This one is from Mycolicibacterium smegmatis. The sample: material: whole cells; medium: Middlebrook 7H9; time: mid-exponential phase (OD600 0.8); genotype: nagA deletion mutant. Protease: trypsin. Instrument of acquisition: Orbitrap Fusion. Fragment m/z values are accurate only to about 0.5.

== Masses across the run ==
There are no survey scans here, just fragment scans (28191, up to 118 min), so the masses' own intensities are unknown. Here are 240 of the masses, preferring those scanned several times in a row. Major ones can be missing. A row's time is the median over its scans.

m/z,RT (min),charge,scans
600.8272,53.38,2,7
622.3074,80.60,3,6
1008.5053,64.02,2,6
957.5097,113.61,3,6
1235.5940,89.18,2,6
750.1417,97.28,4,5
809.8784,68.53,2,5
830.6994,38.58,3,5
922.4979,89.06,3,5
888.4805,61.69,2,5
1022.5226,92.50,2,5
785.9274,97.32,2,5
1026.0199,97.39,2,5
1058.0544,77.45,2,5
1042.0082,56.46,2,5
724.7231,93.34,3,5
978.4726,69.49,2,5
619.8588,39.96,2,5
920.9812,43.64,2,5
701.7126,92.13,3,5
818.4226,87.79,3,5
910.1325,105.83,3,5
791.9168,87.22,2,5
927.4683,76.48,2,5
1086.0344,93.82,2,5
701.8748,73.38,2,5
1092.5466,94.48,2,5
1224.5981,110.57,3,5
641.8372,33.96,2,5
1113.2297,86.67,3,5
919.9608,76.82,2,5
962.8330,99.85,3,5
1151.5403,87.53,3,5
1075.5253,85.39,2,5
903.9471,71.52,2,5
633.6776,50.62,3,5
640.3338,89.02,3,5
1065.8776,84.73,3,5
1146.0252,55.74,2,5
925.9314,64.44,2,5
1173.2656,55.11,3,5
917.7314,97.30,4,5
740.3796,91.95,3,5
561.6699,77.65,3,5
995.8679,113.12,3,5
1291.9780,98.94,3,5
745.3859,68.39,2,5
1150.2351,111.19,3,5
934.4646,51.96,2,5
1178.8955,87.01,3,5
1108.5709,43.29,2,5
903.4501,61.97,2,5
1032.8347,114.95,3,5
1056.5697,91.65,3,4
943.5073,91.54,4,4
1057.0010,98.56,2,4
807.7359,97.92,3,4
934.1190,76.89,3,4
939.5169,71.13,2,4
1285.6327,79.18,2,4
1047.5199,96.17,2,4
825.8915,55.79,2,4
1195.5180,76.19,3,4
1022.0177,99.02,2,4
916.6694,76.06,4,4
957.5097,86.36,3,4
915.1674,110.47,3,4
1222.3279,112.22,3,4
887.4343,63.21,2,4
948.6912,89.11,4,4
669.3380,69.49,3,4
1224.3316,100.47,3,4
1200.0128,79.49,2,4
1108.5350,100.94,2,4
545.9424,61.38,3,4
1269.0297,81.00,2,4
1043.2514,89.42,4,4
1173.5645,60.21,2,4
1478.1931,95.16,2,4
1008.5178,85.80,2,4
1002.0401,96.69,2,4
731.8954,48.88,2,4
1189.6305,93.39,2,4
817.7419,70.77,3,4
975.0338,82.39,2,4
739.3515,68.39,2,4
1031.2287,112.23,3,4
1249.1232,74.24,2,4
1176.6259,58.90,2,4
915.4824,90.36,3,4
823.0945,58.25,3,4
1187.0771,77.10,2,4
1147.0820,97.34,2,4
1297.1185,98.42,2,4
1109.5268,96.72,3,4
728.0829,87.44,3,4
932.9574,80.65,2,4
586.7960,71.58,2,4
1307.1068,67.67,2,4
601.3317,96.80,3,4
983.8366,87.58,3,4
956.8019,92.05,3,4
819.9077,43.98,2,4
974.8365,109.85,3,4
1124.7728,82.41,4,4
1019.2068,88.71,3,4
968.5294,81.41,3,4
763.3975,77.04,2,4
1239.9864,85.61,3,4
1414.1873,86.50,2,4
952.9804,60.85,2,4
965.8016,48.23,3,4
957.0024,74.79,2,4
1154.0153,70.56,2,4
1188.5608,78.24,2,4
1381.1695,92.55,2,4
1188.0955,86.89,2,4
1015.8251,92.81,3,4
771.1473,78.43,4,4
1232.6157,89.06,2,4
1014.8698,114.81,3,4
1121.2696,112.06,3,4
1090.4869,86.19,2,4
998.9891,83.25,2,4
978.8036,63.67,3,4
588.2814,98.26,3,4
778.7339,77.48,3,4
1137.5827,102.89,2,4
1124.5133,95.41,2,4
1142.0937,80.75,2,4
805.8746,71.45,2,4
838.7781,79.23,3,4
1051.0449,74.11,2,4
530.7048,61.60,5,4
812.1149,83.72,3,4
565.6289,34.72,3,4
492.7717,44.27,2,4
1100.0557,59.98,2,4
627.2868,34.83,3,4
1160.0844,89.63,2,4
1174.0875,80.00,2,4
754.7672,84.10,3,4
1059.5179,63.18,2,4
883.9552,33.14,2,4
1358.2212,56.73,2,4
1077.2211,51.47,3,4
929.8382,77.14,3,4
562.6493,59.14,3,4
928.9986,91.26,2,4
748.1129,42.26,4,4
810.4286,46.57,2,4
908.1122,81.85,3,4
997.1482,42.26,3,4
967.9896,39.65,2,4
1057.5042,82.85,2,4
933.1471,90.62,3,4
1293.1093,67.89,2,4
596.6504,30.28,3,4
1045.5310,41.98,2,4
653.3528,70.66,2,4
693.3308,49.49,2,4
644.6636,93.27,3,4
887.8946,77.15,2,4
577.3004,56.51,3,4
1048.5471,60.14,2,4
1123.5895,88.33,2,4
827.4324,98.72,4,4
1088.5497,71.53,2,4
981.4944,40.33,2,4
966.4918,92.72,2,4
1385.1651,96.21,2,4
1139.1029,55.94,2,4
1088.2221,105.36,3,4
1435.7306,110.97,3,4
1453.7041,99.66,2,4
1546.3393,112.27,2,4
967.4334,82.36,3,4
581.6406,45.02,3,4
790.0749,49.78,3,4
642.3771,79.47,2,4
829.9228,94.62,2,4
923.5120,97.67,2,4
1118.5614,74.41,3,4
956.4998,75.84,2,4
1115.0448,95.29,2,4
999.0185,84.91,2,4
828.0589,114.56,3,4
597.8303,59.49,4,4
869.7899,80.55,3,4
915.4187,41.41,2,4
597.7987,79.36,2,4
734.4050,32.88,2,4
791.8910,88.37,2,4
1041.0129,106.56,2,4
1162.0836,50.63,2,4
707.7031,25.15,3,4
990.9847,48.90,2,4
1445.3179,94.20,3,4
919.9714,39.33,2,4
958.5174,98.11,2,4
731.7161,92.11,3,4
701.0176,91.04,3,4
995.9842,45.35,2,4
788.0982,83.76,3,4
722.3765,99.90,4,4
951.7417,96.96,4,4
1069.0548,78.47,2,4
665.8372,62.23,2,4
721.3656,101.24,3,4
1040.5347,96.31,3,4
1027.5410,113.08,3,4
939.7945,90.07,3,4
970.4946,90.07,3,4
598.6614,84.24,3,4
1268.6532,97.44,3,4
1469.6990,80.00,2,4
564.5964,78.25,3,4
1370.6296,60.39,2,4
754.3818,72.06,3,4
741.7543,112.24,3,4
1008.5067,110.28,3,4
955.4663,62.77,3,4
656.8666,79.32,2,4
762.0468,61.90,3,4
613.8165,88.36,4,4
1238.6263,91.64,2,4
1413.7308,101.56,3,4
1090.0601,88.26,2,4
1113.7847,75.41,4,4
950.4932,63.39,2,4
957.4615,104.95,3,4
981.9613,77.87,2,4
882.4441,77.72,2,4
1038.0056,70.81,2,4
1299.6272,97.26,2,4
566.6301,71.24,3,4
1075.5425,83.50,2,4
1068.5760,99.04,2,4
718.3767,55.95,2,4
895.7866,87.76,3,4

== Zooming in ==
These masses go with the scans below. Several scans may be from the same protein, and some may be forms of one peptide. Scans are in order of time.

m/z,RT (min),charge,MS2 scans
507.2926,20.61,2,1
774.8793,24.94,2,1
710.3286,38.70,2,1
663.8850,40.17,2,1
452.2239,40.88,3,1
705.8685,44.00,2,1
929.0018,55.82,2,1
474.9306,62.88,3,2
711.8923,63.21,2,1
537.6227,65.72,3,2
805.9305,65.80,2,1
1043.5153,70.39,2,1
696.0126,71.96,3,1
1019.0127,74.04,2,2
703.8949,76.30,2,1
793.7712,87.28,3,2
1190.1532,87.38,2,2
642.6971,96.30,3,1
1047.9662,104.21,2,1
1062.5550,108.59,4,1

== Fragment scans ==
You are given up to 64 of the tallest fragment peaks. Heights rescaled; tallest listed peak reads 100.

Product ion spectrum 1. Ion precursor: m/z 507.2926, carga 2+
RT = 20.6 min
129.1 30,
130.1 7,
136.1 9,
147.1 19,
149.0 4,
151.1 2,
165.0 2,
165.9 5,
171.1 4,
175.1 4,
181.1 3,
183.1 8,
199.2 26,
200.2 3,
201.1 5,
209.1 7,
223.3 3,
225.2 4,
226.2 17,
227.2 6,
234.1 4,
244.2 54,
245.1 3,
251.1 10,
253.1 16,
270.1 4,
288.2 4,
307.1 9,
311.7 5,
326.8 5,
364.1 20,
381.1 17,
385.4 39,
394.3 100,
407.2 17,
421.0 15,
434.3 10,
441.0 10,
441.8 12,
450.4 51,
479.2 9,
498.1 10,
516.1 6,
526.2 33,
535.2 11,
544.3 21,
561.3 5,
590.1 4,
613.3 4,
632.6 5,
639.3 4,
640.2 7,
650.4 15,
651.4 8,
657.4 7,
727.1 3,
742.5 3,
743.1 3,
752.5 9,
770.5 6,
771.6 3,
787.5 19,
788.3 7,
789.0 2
Peak identities:
147.1: y1 +K
244.2: y2 +P
407.2: y3 +Y
535.2: y4 +K
650.4: y5 +D
787.5: y6 +H
394.3: y6²⁺
364.1: b3 +LLH
479.2: b4 +D
434.3: b7²⁺ +KYP
129.1: y1-H2O
226.2: y2-H2O
209.1: b2-H2O
752.5: b6-H2O
199.2: a2
136.1: immonium Y
651.4: y5 isotope
788.3: y6 isotope
Suggested sequence: LLHDKYPK - 0.99
From: non-specific serine/threonine protein kinase (MSMEI_5361, I7G7W9)

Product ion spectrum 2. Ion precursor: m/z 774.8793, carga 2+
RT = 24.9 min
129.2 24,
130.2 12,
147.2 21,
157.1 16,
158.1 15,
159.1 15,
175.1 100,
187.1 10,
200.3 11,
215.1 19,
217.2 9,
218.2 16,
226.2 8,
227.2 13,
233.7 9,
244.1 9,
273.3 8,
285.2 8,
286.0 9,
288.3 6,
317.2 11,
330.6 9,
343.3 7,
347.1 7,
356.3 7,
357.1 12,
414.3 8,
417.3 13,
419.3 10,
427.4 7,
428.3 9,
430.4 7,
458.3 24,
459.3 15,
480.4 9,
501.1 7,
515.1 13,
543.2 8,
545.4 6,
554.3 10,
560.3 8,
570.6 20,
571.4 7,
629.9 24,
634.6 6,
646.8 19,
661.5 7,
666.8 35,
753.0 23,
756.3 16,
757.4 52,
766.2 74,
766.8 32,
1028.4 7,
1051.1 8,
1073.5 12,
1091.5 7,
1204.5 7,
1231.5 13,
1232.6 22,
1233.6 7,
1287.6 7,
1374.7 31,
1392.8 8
Peak identities:
175.1: y1 +R
1091.5: y10
1204.5: y11 +L
1392.8: y13 +ST
244.1: b2 +RS
458.3: b4 +TL
545.4: b5 +S
1073.5: b11
1374.7: b13 +WD
157.1: y1-H2O
273.3: y2-NH3
560.3: y4-NH3
1287.6: y12-H2O
226.2: b2-H2O
227.2: b2-NH3
129.2: a1
317.2: a3
430.4: a4
766.2: precursor-H2O²⁺
766.8: precursor-NH3²⁺
Suggested sequence: RSTLSGGQQGTWDR - 0.99
From: tRNA (guanine-N(7)-)-methyltransferase (trmB, I7G1F8)

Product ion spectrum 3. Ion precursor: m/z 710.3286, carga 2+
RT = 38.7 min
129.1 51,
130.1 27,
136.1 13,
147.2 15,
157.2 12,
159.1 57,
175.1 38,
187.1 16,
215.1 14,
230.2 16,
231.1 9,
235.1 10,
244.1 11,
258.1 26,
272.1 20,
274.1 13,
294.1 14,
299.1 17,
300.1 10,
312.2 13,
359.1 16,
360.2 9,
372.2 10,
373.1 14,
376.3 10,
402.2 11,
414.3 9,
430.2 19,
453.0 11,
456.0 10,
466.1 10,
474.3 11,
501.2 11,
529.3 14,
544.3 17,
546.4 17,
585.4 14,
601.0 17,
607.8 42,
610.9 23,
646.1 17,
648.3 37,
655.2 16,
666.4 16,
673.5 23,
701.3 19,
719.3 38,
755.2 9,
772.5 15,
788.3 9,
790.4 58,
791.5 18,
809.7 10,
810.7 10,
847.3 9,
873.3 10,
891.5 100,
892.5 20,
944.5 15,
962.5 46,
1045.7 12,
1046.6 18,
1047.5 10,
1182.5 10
Peak identities:
175.1: y1 +R
648.3: y5
719.3: y6 +A
790.4: y7 +A
891.5: y8 +T
962.5: y9 +A
157.2: b2 +VG
272.1: b3 +D
529.3: b5 +WA
414.3: y3-H2O
129.1: a2
244.1: a3
430.2: a4
501.2: a5
159.1: immonium W
791.5: y7 isotope
892.5: y8 isotope
Suggested sequence: VGDWATAASEQER - 0.99
From: Dihydrodipicolinate synthase (MSMEG_0877, A0QQU1)

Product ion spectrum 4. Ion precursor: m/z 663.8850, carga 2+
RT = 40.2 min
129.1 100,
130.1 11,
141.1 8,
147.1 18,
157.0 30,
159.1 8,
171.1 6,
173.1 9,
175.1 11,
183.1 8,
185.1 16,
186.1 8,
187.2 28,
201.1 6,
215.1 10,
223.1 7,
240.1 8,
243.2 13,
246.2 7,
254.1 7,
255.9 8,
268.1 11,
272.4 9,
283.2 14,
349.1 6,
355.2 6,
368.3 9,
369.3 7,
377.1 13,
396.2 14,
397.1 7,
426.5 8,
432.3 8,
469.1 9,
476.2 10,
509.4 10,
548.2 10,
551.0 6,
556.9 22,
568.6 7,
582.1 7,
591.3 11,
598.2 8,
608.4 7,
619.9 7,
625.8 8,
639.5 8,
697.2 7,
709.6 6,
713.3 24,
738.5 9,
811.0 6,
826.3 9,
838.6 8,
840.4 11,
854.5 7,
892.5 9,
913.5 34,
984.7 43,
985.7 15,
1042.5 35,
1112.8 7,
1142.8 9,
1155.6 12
Peak identities:
147.1: y1 +K
377.1: y3 +TE
476.2: y4 +V
984.7: y9
1112.8: y10 +K
556.9: y10²⁺
215.1: b2 +DV
738.5: b7
426.5: b8²⁺ +L
129.1: y1-H2O
608.4: b6-NH3
187.2: a2
985.7: y9 isotope
Suggested sequence: DVKPANILVTEK - 0.98
From: non-specific serine/threonine protein kinase (MSMEI_5361, I7G7W9)

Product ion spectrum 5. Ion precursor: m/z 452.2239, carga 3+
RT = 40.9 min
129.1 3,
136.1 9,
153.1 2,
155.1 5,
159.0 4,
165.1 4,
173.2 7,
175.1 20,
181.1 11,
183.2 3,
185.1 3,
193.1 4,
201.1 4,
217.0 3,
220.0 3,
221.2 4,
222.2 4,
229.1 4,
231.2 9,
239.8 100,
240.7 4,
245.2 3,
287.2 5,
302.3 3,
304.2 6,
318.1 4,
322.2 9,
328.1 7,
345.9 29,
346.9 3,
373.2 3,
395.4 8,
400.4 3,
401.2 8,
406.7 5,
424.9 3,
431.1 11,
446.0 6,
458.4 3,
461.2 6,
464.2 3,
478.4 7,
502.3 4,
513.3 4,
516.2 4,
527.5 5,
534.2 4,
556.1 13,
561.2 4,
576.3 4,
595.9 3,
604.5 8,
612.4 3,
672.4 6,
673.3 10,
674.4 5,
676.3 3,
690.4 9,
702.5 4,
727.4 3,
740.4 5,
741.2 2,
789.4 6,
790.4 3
Peak identities:
175.1: y1 +R
478.4: y3 +FR
239.8: y3²⁺
690.4: y5 +PD
345.9: y5²⁺
231.2: y5³⁺
789.4: y6 +V
395.4: y6²⁺
556.1: y9²⁺ +GYT
604.5: y10²⁺ +P
245.2: b2 +M[Oxidation]P
302.3: b3 +G
673.3: y5-NH3
136.1: immonium Y
674.4: y5-NH3 isotope
790.4: y6 isotope
Suggested sequence: M[Oxidation]PGYTVPDFRR - 0.99
From: Acyl-acyl-carrier protein desaturase DesA1 (des, I7FL78)

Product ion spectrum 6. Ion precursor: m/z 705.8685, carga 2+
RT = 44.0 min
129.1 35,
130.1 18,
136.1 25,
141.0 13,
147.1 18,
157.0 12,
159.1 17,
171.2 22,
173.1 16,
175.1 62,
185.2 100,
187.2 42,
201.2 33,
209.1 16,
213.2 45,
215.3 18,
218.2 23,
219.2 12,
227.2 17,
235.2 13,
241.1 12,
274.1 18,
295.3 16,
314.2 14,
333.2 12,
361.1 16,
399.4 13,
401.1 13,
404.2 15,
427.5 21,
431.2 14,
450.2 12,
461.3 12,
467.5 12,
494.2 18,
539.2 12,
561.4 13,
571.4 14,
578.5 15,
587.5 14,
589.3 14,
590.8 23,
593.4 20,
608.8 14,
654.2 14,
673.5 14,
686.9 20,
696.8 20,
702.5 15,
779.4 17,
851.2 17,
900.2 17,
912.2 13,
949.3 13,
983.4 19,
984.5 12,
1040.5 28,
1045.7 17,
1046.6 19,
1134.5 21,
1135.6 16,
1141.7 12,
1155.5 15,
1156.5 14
Peak identities:
147.1: y1 +K
218.2: y2 +A
494.2: y4 +YL
593.4: y5 +V
779.4: y7 +GE
983.4: y9 +GM[Oxidation]
1040.5: y10 +G
1141.7: y11 +T
571.4: y11²⁺
213.2: b2 +LV
129.1: y1-H2O
201.2: y2-NH3
314.2: y3-NH3
185.2: a2
696.8: precursor-H2O²⁺
136.1: immonium Y
984.5: y9 isotope
Suggested sequence: LVGTGGM[Oxidation]GEVYLAK - 0.99
From: non-specific serine/threonine protein kinase (MSMEI_5361, I7G7W9)

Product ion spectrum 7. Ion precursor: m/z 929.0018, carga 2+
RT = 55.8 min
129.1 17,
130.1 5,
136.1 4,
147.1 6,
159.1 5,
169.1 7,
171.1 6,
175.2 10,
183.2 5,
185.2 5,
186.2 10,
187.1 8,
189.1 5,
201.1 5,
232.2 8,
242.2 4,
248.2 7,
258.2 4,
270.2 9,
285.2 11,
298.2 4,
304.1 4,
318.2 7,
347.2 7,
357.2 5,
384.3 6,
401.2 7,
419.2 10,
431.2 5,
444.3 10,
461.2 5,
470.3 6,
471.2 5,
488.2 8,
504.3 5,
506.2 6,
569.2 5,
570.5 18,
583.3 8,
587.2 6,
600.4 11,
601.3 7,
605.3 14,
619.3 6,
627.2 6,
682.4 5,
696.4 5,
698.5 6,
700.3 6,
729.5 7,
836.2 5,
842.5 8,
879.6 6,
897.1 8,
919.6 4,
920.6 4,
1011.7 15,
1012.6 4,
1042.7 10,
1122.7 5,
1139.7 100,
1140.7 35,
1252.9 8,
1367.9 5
Peak identities:
147.1: y1 +K
248.2: y2 +T
444.3: y4 +PV
600.4: y5 +R
729.5: y6 +E
842.5: y7 +L
1042.7: y9 +IS
1139.7: y10 +P
570.5: y10²⁺
1252.9: y11 +L
1367.9: y12 +D
836.2: y15²⁺ +TSD
879.6: y16²⁺ +S
187.1: b2 +VS
605.3: b6
129.1: y1-H2O
1122.7: y10-NH3
169.1: b2-H2O
270.2: b3-H2O
357.2: b4-H2O
587.2: b6-H2O
700.3: b7-H2O
159.1: a2
1140.7: y10 isotope
Suggested sequence: VSTSDDLPISLERPVTK - 0.99
From: tRNA (guanine-N(7)-)-methyltransferase (trmB, I7G1F8)

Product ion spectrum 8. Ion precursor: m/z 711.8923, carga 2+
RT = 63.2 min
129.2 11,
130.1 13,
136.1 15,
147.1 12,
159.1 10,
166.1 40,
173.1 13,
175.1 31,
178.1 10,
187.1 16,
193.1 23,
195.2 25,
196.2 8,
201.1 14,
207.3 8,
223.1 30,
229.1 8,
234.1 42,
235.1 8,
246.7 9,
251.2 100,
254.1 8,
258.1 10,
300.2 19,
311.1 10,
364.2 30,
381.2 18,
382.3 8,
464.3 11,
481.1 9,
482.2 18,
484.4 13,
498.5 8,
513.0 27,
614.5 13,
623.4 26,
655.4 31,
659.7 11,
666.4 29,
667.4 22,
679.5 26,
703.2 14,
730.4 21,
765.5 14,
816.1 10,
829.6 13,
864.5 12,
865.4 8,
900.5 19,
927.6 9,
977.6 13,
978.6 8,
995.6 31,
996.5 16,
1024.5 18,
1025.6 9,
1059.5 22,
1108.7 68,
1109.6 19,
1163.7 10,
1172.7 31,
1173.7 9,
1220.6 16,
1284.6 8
Peak identities:
175.1: y1 +R
484.4: y4 +PVL
730.4: y6 +VM[Oxidation]
829.6: y7 +V
1059.5: y9 +DD
1172.7: y10 +L
655.4: y11²⁺ +H
251.2: b2 +IH
364.2: b3 +L
223.1: a2
1220.6: a11
1173.7: y10 isotope
Suggested sequence: IHLDDVVM[Oxidation]PVLR - 0.99
From: Acyl-acyl-carrier protein desaturase DesA1 (des, I7FL78)

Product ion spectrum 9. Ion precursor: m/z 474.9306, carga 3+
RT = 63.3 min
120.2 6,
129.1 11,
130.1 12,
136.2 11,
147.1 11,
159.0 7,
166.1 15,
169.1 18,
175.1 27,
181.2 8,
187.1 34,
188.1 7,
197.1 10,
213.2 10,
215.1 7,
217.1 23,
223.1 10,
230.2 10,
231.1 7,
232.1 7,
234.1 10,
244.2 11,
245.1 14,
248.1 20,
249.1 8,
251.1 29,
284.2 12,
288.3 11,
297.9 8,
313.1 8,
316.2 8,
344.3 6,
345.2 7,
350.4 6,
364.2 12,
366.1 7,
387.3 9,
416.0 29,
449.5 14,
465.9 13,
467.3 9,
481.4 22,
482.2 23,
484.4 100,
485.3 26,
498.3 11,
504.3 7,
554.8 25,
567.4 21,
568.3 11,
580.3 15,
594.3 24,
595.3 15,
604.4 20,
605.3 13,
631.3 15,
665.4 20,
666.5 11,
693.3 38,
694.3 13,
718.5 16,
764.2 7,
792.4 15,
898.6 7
The same neutral mass as scan 8, in a different charge state and at about the same time. The peaks in common include scan 8's b2, b3, y1 and y4.
Peak identities:
175.1: y1 +R
288.3: y2 +L
387.3: y3 +V
484.4: y4 +P
631.3: y5 +M[Oxidation]
316.2: y5²⁺
251.1: b2 +IH
364.2: b3 +L
594.3: b5 +DD
693.3: b6 +V
792.4: b7 +V
467.3: y4-NH3
223.1: a2
485.3: y4 isotope
694.3: b6 isotope
Suggested sequence: IHLDDVVM[Oxidation]PVLR - 0.99
From: Acyl-acyl-carrier protein desaturase DesA1 (des, I7FL78)

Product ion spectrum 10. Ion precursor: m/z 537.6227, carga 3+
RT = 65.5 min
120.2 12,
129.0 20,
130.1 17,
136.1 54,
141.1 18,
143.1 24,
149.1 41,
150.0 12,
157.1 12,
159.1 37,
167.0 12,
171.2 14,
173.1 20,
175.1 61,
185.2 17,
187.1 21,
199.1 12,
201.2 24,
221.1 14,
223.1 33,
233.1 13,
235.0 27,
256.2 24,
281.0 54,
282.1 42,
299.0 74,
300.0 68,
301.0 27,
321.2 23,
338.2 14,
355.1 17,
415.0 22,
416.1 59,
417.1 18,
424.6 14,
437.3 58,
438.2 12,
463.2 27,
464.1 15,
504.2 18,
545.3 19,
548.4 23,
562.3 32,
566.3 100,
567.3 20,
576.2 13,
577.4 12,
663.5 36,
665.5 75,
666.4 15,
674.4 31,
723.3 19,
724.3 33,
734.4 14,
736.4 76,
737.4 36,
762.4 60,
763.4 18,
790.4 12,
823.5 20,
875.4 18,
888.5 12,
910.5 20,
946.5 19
Peak identities:
175.1: y1 +R
338.2: y2 +Y
437.3: y3 +V
566.3: y4 +E
665.5: y5 +V
736.4: y6 +A
201.2: b2 +AE
548.4: b5 +PHI
663.5: b6 +D
762.4: b7 +V
875.4: b8 +I
946.5: b9 +A
157.1: y1-H2O
321.2: y2-NH3
173.1: a2
136.1: immonium Y
438.2: y3 isotope
567.3: y4 isotope
666.4: y5 isotope
737.4: y6 isotope
763.4: b7 isotope
Suggested sequence: AEPHIDVIAVEVYR - 0.99
From: tRNA (guanine-N(7)-)-methyltransferase (trmB, I7G1F8)

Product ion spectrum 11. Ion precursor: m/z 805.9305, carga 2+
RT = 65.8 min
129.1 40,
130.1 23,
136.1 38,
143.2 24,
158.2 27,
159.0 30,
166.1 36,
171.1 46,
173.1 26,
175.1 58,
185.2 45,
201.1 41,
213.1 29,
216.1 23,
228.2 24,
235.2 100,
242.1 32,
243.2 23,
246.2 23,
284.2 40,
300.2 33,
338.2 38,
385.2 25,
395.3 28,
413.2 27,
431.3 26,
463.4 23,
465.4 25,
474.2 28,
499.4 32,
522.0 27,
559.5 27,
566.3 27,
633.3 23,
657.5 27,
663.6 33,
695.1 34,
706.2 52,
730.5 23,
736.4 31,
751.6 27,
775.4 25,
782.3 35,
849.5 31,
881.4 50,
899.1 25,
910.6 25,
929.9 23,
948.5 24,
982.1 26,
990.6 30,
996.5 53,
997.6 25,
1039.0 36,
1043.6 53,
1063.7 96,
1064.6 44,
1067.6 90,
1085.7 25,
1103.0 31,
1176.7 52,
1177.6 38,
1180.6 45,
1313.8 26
The same neutral mass as scan 10, in a different charge state and at about the same time. The peaks in common include scan 10's b2, y1, y2, y4 and y6.
Peak identities:
175.1: y1 +R
338.2: y2 +Y
566.3: y4 +EV
736.4: y6 +AV
849.5: y7 +I
948.5: y8 +V
1063.7: y9 +D
1176.7: y10 +I
1313.8: y11 +H
657.5: y11²⁺
706.2: y12²⁺ +P
201.1: b2 +AE
158.2: y1-NH3
173.1: a2
136.1: immonium Y
1064.6: y9 isotope
1177.6: y10 isotope
Suggested sequence: AEPHIDVIAVEVYR - 0.99
From: tRNA (guanine-N(7)-)-methyltransferase (trmB, I7G1F8)

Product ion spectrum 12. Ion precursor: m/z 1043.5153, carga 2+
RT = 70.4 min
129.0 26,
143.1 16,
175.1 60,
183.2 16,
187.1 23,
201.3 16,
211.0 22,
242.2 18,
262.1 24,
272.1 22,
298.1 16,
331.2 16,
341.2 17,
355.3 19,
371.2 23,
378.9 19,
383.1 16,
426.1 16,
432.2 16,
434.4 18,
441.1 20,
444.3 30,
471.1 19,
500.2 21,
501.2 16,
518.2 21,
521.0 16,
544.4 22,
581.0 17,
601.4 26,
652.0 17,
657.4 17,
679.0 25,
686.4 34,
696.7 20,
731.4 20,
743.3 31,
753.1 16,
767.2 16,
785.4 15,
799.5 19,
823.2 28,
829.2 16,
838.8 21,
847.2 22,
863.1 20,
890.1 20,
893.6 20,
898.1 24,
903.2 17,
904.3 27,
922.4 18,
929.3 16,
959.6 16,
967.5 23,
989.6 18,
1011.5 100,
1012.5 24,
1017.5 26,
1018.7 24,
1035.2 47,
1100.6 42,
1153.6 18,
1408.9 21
Peak identities:
175.1: y1 +R
331.2: y3 +GV
432.2: y4 +T
847.2: y8
1017.5: y10 +IG
444.3: b5
785.4: b8 +VLE
922.4: b9 +H
743.3: y7-NH3
426.1: b5-H2O
767.2: b8-H2O
904.3: y9 or b9-H2O
Suggested sequence: GDGVDVLEHM[Oxidation]IGSNTLTGVR - 0.99
From: tRNA (guanine-N(7)-)-methyltransferase (trmB, I7G1F8)

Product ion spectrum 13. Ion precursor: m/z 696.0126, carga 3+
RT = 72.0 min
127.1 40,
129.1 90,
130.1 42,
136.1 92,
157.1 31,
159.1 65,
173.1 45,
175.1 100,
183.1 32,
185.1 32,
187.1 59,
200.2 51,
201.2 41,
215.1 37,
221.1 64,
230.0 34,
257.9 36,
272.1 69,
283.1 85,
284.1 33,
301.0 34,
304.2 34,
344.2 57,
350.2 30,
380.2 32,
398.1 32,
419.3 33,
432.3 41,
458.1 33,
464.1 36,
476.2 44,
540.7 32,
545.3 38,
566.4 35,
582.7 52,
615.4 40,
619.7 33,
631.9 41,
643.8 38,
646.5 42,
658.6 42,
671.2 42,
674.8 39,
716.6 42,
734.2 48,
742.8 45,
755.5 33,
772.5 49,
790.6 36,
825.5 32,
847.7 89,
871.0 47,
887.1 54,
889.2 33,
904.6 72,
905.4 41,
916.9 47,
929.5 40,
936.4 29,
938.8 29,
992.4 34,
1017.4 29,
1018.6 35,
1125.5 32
The same neutral mass as scan 12, at another charge, but 2 min later. The peaks in common include scan 12's y1, y4 and y10.
Peak identities:
175.1: y1 +R
432.3: y4 +TGV
545.3: y5 +L
646.5: y6 +T
847.7: y8 +SN
904.6: y9 +G
1017.4: y10 +I
772.5: y14²⁺
929.5: y17²⁺ +VDV
173.1: b2 +GD
905.4: y9 isotope
Suggested sequence: GDGVDVLEHM[Oxidation]IGSNTLTGVR - 0.99
From: tRNA (guanine-N(7)-)-methyltransferase (trmB, I7G1F8)

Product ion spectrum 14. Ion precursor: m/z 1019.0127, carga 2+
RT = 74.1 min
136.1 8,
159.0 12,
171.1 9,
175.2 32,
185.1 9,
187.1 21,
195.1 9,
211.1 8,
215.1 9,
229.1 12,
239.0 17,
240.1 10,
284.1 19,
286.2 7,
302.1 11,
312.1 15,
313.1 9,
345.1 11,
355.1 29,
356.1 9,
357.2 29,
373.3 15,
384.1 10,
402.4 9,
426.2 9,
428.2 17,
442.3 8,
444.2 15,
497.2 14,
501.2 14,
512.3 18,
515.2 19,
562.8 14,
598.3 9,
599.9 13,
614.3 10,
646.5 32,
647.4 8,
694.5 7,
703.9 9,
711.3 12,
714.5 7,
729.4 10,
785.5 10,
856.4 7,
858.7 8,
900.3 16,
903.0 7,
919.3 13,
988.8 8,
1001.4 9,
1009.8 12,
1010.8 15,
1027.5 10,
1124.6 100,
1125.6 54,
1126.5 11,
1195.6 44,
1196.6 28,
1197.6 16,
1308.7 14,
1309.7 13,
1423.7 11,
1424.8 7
Peak identities:
175.2: y1 +R
312.1: y2 +H
512.3: y4 +SL
714.5: y6 +MA
785.5: y7 +A
1027.5: y9 +NQ
1124.6: y10 +P
562.8: y10²⁺
1195.6: y11 +A
598.3: y11²⁺
1308.7: y12 +I
1423.7: y13 +D
215.1: b2 +DV
302.1: b3 +S
373.3: b4 +A
444.2: b5 +A
501.2: b6 +G
614.3: b7 +L
729.4: b8 +D
903.0: y18-H2O²⁺
284.1: b3-H2O
426.2: b5-H2O
711.3: b8-H2O
187.1: a2
345.1: a4
1125.6: y10 isotope
1196.6: y11 isotope
1309.7: y12 isotope
1424.8: y13 isotope
Suggested sequence: DVSAAGLDIAPNQAMASLHR - 0.99
From: Acyl-acyl-carrier protein desaturase DesA1 (des, I7FL78)

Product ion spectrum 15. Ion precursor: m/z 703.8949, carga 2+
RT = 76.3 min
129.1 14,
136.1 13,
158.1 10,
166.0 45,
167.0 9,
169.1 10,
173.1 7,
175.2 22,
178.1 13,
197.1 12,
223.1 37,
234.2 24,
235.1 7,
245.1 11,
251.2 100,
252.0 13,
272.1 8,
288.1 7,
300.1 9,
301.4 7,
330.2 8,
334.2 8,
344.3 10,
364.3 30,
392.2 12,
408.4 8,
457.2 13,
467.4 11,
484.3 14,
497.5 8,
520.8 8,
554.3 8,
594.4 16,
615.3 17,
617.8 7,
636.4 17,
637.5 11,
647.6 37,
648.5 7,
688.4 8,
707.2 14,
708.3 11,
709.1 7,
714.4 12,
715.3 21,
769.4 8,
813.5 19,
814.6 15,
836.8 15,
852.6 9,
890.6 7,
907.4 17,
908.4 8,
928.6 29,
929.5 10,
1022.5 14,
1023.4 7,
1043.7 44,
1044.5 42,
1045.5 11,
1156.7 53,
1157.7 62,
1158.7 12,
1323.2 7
Against scan 9, the neutral mass is about 15.99 Da lighter. Shared peaks include scan 9's b2, b3, b5, y1, y2 and y4. Moved by the same mass: that scan's y5 to 615.3.
Peak identities:
175.2: y1 +R
288.1: y2 +L
484.3: y4 +PV
615.3: y5 +M
714.4: y6 +V
813.5: y7 +V
928.6: y8 +D
1043.7: y9 +D
1156.7: y10 +L
647.6: y11²⁺ +H
251.2: b2 +IH
364.3: b3 +L
594.4: b5 +DD
158.1: y1-NH3
223.1: a2
929.5: y8 isotope
Suggested sequence: IHLDDVVMPVLR - 0.99
From: Acyl-acyl-carrier protein desaturase DesA1 (des, I7FL78)

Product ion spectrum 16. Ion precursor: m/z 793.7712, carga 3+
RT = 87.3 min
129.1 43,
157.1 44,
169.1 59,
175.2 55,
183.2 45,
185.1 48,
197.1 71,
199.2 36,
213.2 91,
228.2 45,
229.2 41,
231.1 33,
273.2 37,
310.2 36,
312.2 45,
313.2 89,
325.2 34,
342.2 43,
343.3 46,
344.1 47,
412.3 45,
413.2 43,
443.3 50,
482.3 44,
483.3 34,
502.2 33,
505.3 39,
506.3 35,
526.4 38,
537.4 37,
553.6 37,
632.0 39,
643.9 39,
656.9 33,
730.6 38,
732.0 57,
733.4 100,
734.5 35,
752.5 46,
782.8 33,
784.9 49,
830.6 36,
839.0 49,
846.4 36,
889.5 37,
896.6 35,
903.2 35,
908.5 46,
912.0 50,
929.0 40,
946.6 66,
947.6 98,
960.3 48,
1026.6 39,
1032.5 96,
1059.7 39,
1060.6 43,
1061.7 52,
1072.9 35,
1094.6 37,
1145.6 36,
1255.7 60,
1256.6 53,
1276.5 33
Peak identities:
175.2: y1 +R
505.3: y5
733.4: y7 +ID
889.5: y9 +GV
946.6: y10 +G
1059.7: y11 +L
1255.7: y13 +PV
185.1: b2 +AI
313.2: b3 +Q
412.3: b4 +V
228.2: y2-H2O
157.1: y1-H2O or a2
734.5: y7 isotope
1256.6: y13 isotope
Suggested sequence: AIQVAAGAASGQVPVLGGVIDTGTAR - 0.90
From: Dihydrodipicolinate synthase (MSMEG_0877, A0QQU1)

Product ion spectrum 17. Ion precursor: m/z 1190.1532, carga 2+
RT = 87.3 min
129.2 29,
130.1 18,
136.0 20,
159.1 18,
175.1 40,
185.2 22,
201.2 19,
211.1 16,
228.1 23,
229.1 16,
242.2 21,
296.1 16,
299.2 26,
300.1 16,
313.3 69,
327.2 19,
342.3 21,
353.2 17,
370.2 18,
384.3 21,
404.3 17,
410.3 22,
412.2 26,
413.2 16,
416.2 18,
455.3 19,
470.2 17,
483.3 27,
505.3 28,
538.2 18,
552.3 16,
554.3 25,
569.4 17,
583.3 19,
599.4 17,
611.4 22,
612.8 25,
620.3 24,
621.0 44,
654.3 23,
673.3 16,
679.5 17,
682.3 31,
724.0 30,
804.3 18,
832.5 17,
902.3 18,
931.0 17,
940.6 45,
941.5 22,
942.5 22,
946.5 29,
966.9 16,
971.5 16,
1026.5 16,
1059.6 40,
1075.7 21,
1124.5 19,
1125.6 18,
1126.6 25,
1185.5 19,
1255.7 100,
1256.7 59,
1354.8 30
The same neutral mass as scan 16, in a different charge state and at about the same time. Recurring here: that scan's b2, b3, b4, y1, y5, y10, y11 and y13.
Peak identities:
175.1: y1 +R
404.3: y4 +GTA
505.3: y5 +T
620.3: y6 +D
832.5: y8 +VI
946.5: y10 +GG
1059.6: y11 +L
1255.7: y13 +PV
1354.8: y14 +V
185.2: b2 +AI
313.3: b3 +Q
412.2: b4 +V
483.3: b5 +A
554.3: b6 +A
611.4: b7 +G
682.3: b8 +A
1124.5: b13
228.1: y2-H2O
296.1: b3-NH3
384.3: a4
455.3: a5
583.3: a7
1256.7: y13 isotope
Suggested sequence: AIQVAAGAASGQVPVLGGVIDTGTAR - 0.99
From: Dihydrodipicolinate synthase (MSMEG_0877, A0QQU1)

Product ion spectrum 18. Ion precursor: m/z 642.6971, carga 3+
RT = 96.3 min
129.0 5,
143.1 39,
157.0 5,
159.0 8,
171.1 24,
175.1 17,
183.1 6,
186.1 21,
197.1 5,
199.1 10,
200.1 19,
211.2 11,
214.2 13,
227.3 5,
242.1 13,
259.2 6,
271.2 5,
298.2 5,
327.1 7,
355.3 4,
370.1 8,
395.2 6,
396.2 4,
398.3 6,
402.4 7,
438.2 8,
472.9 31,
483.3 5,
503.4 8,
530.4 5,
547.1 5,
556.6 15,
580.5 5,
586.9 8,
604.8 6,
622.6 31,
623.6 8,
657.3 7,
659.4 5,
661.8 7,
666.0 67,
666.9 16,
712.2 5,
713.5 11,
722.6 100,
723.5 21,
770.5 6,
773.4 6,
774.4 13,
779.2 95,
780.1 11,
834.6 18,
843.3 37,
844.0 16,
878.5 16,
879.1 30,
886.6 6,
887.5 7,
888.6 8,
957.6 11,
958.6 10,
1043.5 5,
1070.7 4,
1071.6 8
Peak identities:
175.1: y1 +R
402.4: y3 +NI
503.4: y4 +T
659.4: y6 +GV
472.9: y8²⁺ +RE
530.4: y9²⁺ +D
586.9: y10²⁺ +I
622.6: y11²⁺ +A
666.0: y12²⁺ +S
722.6: y13²⁺ +L
779.2: y14²⁺ +L
843.3: y15²⁺ +Q
878.5: y16²⁺ +A
171.1: b2 +GL
242.1: b3 +A
370.1: b4 +Q
483.3: b5 +L
157.0: y1-H2O
271.2: y2-NH3
713.5: y13-H2O²⁺
143.1: a2
214.2: a3
Suggested sequence: GLAQLLSAIDREGVTNIR - 0.99
From: tRNA (guanine-N(7)-)-methyltransferase (trmB, I7G1F8)

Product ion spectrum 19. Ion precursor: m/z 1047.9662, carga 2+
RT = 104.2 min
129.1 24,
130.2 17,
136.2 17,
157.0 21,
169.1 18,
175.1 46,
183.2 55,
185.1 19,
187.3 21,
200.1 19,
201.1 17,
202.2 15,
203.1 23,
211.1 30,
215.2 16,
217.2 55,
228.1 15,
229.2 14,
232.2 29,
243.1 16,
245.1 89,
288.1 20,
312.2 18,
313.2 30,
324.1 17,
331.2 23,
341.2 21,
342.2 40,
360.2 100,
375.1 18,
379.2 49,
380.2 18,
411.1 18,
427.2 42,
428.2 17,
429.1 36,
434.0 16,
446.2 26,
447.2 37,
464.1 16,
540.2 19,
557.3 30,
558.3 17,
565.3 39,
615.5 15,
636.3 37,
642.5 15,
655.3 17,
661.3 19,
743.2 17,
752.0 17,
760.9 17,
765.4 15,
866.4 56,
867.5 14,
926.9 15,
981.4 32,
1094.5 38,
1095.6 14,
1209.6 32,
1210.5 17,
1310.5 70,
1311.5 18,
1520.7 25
Peak identities:
175.1: y1 +R
232.2: y2 +G
379.2: y3 +F
565.3: y4 +W
636.3: y5 +A
765.4: y6 +E
866.4: y7 +T
981.4: y8 +D
1094.5: y9 +L
1209.6: y10 +D
1310.5: y11 +T
1520.7: y13 +PI
760.9: y13²⁺
245.1: b2 +DE
360.2: b3 +D
447.2: b4 +S
157.0: y1-H2O
215.2: y2-NH3
752.0: y13-H2O²⁺
429.1: b4-H2O
557.3: b5-H2O
217.2: a2
867.5: y7 isotope
1095.6: y9 isotope
1210.5: y10 isotope
1311.5: y11 isotope
Suggested sequence: DEDSQPITDLDTEAWFGR - 0.99
From: tRNA (guanine-N(7)-)-methyltransferase (trmB, I7G1F8)

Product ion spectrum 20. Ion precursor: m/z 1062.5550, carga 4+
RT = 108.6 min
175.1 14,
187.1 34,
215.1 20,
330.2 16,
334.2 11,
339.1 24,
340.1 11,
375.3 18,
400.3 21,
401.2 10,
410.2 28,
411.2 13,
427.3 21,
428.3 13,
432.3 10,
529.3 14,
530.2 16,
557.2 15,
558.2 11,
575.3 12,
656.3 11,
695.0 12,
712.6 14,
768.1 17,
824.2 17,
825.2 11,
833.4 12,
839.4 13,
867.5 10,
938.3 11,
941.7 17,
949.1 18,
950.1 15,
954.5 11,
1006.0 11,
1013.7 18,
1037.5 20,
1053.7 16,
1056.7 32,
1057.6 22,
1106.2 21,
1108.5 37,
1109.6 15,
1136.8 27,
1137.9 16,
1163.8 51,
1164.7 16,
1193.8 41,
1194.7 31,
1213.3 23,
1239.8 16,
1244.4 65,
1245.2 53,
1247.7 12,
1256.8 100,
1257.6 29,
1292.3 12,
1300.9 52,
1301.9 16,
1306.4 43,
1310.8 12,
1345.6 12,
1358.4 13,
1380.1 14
Peak identities:
175.1: y1 +R
375.3: y3 +TV
839.4: y7
949.1: y16²⁺
1136.8: y19²⁺ +FVE
1193.8: y20²⁺ +N
1244.4: y21²⁺ +T
215.1: b2 +TI
330.2: b3 +D
938.3: b9
1037.5: b10 +V
1108.5: b11 +A
768.1: b15²⁺
1056.7: b29³⁺
187.1: a2
867.5: b8 or y22³⁺
1013.7: y17²⁺ or b28³⁺
1109.6: b11 isotope
Suggested sequence: TIDLAESHAVAPTVELLTNFVEHLRPALEQLGEYDTVR - 0.99
From: Putative glutamate--cysteine ligase 2-3 (MSMEG_5590, A0R3T8)

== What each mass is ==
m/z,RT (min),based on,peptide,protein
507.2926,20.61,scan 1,LLHDKYPK,non-specific serine/threonine protein kinase (I7G7W9)
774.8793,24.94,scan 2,RSTLSGGQQGTWDR,trmB
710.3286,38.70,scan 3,VGDWATAASEQER,Dihydrodipicolinate synthase (A0QQU1)
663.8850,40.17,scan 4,DVKPANILVTEK,non-specific serine/threonine protein kinase (I7G7W9)
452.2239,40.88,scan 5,M[Oxidation]PGYTVPDFRR,des
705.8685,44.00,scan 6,LVGTGGM[Oxidation]GEVYLAK,non-specific serine/threonine protein kinase (I7G7W9)
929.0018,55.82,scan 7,VSTSDDLPISLERPVTK,trmB
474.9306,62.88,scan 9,IHLDDVVM[Oxidation]PVLR,des
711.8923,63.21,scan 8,IHLDDVVM[Oxidation]PVLR,des
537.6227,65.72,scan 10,AEPHIDVIAVEVYR,trmB
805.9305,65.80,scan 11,AEPHIDVIAVEVYR,trmB
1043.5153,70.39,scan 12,GDGVDVLEHM[Oxidation]IGSNTLTGVR,trmB
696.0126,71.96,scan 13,GDGVDVLEHM[Oxidation]IGSNTLTGVR,trmB
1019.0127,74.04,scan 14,DVSAAGLDIAPNQAMASLHR,des
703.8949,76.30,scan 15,IHLDDVVMPVLR,des
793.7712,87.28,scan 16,AIQVAAGAASGQVPVLGGVIDTGTAR,Dihydrodipicolinate synthase (A0QQU1)
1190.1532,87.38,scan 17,AIQVAAGAASGQVPVLGGVIDTGTAR,Dihydrodipicolinate synthase (A0QQU1)
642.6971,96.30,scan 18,GLAQLLSAIDREGVTNIR,trmB
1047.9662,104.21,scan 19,DEDSQPITDLDTEAWFGR,trmB
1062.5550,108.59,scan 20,TIDLAESHAVAPTVELLTNFVEHLRPALEQLGEYDTVR,MSMEG_5590

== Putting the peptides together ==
- Scans 1, 4 and 6: 3 peptides of non-specific serine/threonine protein kinase (MSMEI_5361, I7G7W9). These scans cover residues 49-62, 132-139 and 169-180 of its 650 residues.
- Scans 2, 7, 10, 11, 12, 13, 18 and 19: 6 peptides of tRNA (guanine-N(7)-)-methyltransferase (trmB, I7G1F8). These scans cover residues 43-56, 67-84, 106-119, 121-138, 142-161 and 223-239 of its 259 residues.
- Scans 3, 16 and 17: 2 peptides of Dihydrodipicolinate synthase (MSMEG_0877, A0QQU1). These scans cover residues 66-91 and 231-243 of its 310 residues.
- Scans 5, 8, 9, 14 and 15: 3 peptides of Acyl-acyl-carrier protein desaturase DesA1 (des, I7FL78). These scans cover residues 207-226, 233-243 and 258-269 of its 334 residues.